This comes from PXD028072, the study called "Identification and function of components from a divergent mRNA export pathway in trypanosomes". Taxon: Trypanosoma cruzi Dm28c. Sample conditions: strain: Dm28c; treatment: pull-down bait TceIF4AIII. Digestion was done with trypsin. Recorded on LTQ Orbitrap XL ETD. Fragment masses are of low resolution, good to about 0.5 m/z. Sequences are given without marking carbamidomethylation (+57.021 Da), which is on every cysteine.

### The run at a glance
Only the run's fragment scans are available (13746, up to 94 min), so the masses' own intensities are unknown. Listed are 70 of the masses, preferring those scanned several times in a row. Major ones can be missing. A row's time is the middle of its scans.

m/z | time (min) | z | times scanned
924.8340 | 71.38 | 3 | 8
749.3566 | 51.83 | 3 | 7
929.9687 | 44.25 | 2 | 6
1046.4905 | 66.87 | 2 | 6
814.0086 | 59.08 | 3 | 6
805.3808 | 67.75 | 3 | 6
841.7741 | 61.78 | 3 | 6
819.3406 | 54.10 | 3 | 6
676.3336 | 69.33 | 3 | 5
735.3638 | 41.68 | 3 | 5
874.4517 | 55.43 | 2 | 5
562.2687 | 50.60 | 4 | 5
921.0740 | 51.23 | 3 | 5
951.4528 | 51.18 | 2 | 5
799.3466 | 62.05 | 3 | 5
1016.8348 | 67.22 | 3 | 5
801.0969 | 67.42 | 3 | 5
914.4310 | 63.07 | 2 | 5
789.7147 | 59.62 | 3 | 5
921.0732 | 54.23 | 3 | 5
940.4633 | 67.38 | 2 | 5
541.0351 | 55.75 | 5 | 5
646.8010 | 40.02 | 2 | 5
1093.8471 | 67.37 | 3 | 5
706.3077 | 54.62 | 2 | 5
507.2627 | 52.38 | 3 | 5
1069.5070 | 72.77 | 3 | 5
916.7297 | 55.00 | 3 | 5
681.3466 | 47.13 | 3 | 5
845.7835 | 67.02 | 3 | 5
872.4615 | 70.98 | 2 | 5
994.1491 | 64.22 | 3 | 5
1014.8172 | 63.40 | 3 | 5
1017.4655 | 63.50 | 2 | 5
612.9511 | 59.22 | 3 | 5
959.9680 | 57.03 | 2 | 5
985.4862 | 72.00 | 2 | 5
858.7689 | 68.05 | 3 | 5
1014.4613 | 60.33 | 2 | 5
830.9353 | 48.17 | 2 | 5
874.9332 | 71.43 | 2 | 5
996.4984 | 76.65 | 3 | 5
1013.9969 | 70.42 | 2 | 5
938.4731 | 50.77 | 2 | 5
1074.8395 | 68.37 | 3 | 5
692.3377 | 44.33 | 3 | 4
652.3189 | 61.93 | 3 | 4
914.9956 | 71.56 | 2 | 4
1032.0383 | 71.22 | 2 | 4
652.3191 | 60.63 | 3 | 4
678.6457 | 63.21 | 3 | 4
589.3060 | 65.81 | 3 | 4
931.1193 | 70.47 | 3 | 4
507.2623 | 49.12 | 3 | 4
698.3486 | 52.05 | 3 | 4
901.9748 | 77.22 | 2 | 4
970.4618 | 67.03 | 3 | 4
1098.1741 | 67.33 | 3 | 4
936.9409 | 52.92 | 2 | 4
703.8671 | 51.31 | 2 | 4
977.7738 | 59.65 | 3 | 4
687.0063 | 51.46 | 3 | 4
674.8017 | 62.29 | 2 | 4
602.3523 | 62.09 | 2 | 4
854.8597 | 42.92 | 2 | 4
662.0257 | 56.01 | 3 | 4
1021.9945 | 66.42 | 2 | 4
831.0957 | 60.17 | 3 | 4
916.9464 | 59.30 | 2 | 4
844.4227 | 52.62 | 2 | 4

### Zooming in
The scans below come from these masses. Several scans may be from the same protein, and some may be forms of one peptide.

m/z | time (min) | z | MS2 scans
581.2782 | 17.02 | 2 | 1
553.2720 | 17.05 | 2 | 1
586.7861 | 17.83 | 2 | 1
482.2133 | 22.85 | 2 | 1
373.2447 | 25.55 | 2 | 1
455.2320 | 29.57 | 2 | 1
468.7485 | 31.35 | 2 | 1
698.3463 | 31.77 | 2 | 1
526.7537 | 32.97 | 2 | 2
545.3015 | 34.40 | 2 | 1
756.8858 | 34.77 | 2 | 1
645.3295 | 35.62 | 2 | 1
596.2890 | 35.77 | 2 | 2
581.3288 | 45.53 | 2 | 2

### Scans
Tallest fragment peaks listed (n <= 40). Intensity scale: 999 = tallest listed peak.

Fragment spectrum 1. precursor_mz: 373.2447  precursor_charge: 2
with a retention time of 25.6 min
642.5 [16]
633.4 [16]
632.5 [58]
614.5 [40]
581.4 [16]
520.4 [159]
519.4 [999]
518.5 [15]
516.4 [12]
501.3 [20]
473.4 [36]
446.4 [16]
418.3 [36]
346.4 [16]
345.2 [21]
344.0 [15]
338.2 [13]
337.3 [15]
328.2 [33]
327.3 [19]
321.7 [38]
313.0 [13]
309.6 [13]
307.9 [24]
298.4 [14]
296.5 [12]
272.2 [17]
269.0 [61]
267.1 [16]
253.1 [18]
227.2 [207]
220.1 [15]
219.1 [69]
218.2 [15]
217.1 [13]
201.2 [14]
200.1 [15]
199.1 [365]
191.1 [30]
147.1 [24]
Shortlist:
* LITTAVK: strong
From: 40S ribosomal protein S6 (TCDM_07959, V5B8X2)
Identified fragments: y1 (147.1) | a2 (199.1) | b2 (227.2) | b3 (328.2) | y4 (418.3) | y5-18 (501.3) | y5 (519.4) | y5 isotope (520.4) | y6-18 (614.5) | y6 (632.5) | y6 isotope (633.4)

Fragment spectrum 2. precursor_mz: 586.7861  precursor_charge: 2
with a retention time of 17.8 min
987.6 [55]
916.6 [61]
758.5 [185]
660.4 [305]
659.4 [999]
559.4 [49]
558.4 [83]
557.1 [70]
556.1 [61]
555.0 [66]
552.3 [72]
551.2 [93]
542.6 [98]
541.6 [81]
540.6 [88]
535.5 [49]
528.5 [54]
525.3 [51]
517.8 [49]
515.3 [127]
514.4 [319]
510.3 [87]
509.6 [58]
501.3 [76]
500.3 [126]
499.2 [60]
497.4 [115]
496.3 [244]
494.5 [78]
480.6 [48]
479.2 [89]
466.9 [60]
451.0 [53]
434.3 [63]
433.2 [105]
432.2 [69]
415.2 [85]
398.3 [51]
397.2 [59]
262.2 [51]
Shortlist:
* GQASAVPQGDSR: very strong
From: Putative retrotransposon hot spot protein (RHS) (C3747_53g213, A0A2V2WVC5)
Identified fragments: y2 (262.2) | b5-18 (397.2) | b5 (415.2) | y4 (434.3) | y10^2 (494.5) | b6-18 (496.3) | b6 (514.4) | b6 isotope (515.3) | y11^2 (558.4) | y6 (659.4) | y6 isotope (660.4) | y7 (758.5) | y9 (916.6) | y10 (987.6)

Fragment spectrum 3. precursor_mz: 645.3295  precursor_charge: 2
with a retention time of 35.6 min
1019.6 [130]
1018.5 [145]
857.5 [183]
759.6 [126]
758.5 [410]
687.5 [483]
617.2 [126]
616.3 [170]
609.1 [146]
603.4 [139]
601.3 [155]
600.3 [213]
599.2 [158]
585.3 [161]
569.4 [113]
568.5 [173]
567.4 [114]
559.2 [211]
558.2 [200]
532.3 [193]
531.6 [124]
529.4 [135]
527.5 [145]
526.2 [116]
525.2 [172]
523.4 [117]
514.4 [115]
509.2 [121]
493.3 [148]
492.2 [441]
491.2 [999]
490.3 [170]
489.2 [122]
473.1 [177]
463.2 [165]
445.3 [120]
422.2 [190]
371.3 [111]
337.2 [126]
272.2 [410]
Shortlist:
* MSTLVAGTAADPR: strong
From: Serine/threonine protein phosphatase (TCDM_08628, V5ARY9)
Identified fragments: y2 (272.2) | b5-18 (514.4) | y5 (529.4) | b5 (532.3) | b6-18 (585.3) | b6 (603.4) | y7 (687.5) | y8 (758.5) | y8 isotope (759.6) | y9 (857.5) | b11 (1018.5)

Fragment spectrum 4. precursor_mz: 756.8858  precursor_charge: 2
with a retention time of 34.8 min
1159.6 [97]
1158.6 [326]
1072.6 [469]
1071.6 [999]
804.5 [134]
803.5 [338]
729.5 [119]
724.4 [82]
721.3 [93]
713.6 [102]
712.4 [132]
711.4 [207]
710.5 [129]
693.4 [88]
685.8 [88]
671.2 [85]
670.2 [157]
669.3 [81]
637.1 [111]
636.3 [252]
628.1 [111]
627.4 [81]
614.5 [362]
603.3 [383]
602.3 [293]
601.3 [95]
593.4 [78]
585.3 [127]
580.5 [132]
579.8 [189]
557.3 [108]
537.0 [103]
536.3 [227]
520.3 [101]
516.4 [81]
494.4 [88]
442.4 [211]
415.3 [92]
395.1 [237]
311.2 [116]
Shortlist:
* AAVLSPGNPSVEESR: very strong
From: Uncharacterized protein (C4B63_2g305, A0A2V2W3H7)
Identified fragments: b5 (442.4) | y4 (520.3) | y10^2 (536.3) | y5-18 (601.3) | b8-17 (693.4) | b8 (710.5) | y7 (803.5) | y7 isotope (804.5) | y10 (1071.6) | y10 isotope (1072.6) | y11 (1158.6) | y11 isotope (1159.6)

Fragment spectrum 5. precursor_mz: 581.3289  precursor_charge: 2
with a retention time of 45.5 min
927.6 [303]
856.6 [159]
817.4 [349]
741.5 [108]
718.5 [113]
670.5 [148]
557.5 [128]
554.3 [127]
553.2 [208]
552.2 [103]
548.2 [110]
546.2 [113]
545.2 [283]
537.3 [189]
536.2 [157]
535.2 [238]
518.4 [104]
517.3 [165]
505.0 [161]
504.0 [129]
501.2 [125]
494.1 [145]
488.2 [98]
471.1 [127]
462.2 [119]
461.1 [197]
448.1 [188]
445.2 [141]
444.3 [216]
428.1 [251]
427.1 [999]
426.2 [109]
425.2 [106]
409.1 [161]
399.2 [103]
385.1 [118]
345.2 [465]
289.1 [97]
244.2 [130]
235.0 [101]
Shortlist:
* AYADAILVTPK: very strong
From: Putative chaperonin TCP20 (C4B63_46g11, A0A2V2V341)
Identified fragments: b2 (235.0) | y2 (244.2) | y3 (345.2) | y4 (444.3) | y5 (557.5) | y6 (670.5) | b7 (718.5) | y7 (741.5) | b8 (817.4) | y8 (856.6) | y9 (927.6)

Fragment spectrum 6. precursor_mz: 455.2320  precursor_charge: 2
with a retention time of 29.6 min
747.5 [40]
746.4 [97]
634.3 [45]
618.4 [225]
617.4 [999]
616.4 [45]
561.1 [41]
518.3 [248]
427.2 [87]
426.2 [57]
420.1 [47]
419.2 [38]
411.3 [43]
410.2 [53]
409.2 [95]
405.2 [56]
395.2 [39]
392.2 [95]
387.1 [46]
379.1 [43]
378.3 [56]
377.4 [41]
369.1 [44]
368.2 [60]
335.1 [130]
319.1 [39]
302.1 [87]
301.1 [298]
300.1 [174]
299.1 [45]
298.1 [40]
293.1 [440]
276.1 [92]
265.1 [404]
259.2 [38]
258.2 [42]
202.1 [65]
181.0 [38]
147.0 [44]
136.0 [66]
Shortlist:
* YEVLEEK: very strong
From: Peptidase M20/M25/M40 (TCDM_06069, V5BHA2)
Identified fragments: y2-18 (258.2) | a2 (265.1) | y2 (276.1) | b2 (293.1) | y3-18 (387.1) | b3 (392.2) | y3 (405.2) | y4 (518.3) | b5-18 (616.4) | y5 (617.4) | y5 isotope (618.4) | b5 (634.3) | y6 (746.4) | y6 isotope (747.5)

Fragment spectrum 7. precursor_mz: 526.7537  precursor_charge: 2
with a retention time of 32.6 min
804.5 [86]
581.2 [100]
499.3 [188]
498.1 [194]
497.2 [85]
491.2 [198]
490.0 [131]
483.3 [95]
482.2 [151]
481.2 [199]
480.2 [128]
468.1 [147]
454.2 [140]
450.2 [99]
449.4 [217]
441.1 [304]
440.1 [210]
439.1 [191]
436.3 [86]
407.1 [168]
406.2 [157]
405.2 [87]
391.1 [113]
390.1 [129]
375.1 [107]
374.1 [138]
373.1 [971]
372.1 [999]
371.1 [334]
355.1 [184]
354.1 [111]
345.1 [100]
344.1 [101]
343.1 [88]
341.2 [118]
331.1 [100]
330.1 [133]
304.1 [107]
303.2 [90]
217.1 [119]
Shortlist: no reliable match

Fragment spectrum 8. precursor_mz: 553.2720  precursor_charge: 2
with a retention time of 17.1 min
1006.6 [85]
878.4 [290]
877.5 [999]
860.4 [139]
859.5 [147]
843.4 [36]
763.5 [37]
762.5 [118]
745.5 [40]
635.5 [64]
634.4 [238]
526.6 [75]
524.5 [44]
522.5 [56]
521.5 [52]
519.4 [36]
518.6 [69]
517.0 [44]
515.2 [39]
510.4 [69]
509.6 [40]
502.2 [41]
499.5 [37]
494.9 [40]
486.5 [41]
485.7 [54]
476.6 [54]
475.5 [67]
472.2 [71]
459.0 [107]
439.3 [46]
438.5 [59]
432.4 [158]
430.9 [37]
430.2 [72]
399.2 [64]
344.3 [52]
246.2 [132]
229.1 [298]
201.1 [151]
Shortlist:
* VEDQTTGEVK: very strong
From: Peptidase M20/M25/M40 (TCDM_06069, V5BHA2)
Identified fragments: a2 (201.1) | b2 (229.1) | y2 (246.2) | b3 (344.3) | y4 (432.4) | b4 (472.2) | y5-18 (515.2) | y6 (634.4) | y6 isotope (635.5) | y7-17 (745.5) | y7 (762.5) | y7 isotope (763.5) | b8-17 (843.4) | y8-18 (859.5) | y8 (877.5) | y8 isotope (878.4) | y9 (1006.6)

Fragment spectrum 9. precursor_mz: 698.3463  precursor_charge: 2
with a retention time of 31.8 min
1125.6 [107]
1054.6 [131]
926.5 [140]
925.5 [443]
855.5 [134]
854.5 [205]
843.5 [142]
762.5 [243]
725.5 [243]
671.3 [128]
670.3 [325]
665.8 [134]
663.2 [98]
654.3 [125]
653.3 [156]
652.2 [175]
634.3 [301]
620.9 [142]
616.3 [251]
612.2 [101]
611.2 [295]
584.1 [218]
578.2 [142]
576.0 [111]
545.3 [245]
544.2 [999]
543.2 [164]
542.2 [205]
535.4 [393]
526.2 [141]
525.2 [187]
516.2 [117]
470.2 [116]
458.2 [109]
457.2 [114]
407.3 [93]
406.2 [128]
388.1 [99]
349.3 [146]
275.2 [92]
Shortlist:
* EVNQYQVSVSSR: very strong
From: Retrotransposon hot spot (RHS) protein (TCDM_06700, V5BBB7)
Identified fragments: y3 (349.3) | y5 (535.4) | b5-18 (616.3) | y6 or b5 (634.3) | y7 or b6 (762.5) | b7-18 (843.5) | y8 (925.5) | y8 isotope (926.5)

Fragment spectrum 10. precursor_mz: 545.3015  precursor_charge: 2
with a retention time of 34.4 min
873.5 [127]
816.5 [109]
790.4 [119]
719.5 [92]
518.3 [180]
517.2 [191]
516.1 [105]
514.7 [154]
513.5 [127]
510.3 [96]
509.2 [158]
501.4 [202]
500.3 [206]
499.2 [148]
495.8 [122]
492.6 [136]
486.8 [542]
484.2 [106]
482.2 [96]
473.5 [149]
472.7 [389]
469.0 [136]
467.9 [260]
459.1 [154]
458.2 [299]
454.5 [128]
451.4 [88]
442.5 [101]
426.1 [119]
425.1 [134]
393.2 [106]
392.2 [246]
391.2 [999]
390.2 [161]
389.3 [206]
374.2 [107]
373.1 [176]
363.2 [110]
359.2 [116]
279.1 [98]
Shortlist:
* VAEAM(+15.99)KGLGVV: very strong
From: Glutamate dehydrogenase (C4B63_57g131, O61083)
Identified fragments: b10^2 or y10-18^2 (486.8) | y10^2 (495.8) | b5-18 (500.3) | y7 (719.5) | y8 (790.4) | b8 (816.5) | b9 (873.5)

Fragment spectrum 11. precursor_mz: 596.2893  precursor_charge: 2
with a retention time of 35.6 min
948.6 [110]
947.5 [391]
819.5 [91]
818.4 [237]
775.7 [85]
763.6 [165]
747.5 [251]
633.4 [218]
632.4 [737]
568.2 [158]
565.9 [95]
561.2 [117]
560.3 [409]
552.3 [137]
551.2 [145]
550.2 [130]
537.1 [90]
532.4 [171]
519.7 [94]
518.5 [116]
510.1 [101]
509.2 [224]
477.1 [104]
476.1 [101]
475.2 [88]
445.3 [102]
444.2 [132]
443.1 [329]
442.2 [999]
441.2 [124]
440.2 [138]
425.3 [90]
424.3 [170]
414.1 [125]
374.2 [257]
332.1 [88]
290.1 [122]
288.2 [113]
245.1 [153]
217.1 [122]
Shortlist:
* MLEADPPYGAK: strong
From: Peptidase M20/M25/M40 (TCDM_06069, V5BHA2)
Identified fragments: b2 (245.1) | b3 (374.2) | b4 (445.3) | b5 (560.3) | b5 isotope (561.2) | y6 (632.4) | y6 isotope (633.4) | y7 (747.5) | y8 (818.4) | y8 isotope (819.5) | y9 (947.5) | y9 isotope (948.6)

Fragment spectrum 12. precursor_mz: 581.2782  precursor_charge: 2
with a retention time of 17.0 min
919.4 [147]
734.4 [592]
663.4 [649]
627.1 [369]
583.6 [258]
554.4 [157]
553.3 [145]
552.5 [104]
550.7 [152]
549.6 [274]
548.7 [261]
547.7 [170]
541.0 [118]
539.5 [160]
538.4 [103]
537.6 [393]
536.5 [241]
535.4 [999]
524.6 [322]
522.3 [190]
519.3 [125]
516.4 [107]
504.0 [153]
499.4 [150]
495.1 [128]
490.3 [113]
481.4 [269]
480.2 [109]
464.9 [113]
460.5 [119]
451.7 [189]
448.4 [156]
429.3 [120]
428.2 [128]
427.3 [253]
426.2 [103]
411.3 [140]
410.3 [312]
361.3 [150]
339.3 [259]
Shortlist:
* EINAAQSSGER: very strong
From: Ubiquitin-like 1-activating enzyme E1A (C4B63_2g786, A0A2V2W1P3)
Identified fragments: b3-18 (339.3) | y3 (361.3) | b4-18 (410.3) | y4 (448.4) | y9^2 (460.5) | b5-18 (481.4) | b5 (499.4) | y5 (535.4) | y5 isotope (536.5) | b6 (627.1) | y6 (663.4) | y7 (734.4) | y9 (919.4)

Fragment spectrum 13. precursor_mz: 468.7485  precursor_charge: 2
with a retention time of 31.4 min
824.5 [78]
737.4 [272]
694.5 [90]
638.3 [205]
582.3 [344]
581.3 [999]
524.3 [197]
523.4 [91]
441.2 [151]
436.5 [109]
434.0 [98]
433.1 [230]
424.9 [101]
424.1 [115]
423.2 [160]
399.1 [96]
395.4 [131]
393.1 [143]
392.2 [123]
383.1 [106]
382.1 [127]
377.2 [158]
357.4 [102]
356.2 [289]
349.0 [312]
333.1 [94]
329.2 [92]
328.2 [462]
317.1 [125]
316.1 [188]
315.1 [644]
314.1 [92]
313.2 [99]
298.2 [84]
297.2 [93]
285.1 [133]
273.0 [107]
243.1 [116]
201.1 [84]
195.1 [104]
Shortlist:
* AGGGIGFTTR: very strong
From: Probable imidazolonepropionase (ECC02_008191, A0A7J6XXE6)
Identified fragments: b4 (243.1) | a5 (328.2) | b5 (356.2) | b5 isotope (357.4) | y3 (377.2) | y4 (524.3) | y5 (581.3) | y5 isotope (582.3) | y6 (694.5)

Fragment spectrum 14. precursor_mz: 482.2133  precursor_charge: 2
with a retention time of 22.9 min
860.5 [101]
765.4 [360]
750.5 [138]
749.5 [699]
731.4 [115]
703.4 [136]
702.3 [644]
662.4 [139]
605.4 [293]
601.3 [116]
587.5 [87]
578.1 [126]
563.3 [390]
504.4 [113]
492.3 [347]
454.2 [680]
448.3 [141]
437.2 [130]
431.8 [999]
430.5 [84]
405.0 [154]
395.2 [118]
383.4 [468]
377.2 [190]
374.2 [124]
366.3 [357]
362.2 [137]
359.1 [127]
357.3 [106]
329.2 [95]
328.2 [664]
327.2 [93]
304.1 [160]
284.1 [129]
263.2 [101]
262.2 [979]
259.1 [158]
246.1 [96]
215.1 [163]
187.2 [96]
Shortlist:
* TPCLDDSR: very strong
From: Putative hexose transporter (C4B63_14g20, A0A2V2VMM0)
Identified fragments: y2 (262.2) | b3 (359.1) | y3 (377.2) | y6^2 (383.4) | y7^2 (431.8) | y4 (492.3) | y5 (605.4) | b6 (702.3) | b6 isotope (703.4) | y6 (765.4)

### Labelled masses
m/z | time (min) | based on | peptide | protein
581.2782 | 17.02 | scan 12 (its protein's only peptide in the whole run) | EINAAQSSGER | Ubiquitin-like 1-activating enzyme E1A (A0A2V2W1P3) (rests on one peptide)
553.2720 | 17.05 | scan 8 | VEDQTTGEVK | Peptidase M20/M25/M40 (V5BHA2)
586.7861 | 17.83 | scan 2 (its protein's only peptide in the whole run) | GQASAVPQGDSR | Putative retrotransposon hot spot protein (RHS) (A0A2V2WVC5) (rests on one peptide)
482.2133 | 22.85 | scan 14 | TPCLDDSR | Putative hexose transporter (A0A2V2VMM0)
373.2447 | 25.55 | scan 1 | LITTAVK | 40S ribosomal protein S6 (V5B8X2)
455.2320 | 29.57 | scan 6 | YEVLEEK | Peptidase M20/M25/M40 (V5BHA2)
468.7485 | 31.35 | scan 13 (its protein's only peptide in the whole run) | AGGGIGFTTR | Probable imidazolonepropionase (A0A7J6XXE6) (rests on one peptide)
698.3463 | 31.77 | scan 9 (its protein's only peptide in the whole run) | EVNQYQVSVSSR | Retrotransposon hot spot (RHS) protein (V5BBB7) (rests on one peptide)
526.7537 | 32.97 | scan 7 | unlabelled | -
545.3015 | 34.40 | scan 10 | VAEAM(+15.99)KGLGVV | Glutamate dehydrogenase (O61083)
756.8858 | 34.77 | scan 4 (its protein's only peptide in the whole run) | AAVLSPGNPSVEESR | Uncharacterized protein (A0A2V2W3H7) (rests on one peptide)
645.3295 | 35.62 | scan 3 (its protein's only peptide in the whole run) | MSTLVAGTAADPR | Serine/threonine protein phosphatase (V5ARY9) (rests on one peptide)
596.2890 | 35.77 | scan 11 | MLEADPPYGAK | Peptidase M20/M25/M40 (V5BHA2)
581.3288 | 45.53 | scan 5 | AYADAILVTPK | Putative chaperonin TCP20 (A0A2V2V341)

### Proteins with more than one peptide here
- Scans 6, 8 and 11: 3 peptides of Peptidase M20/M25/M40 (TCDM_06069, V5BHA2). These scans cover residues 68-74, 248-257 and 356-366 of its 478 residues.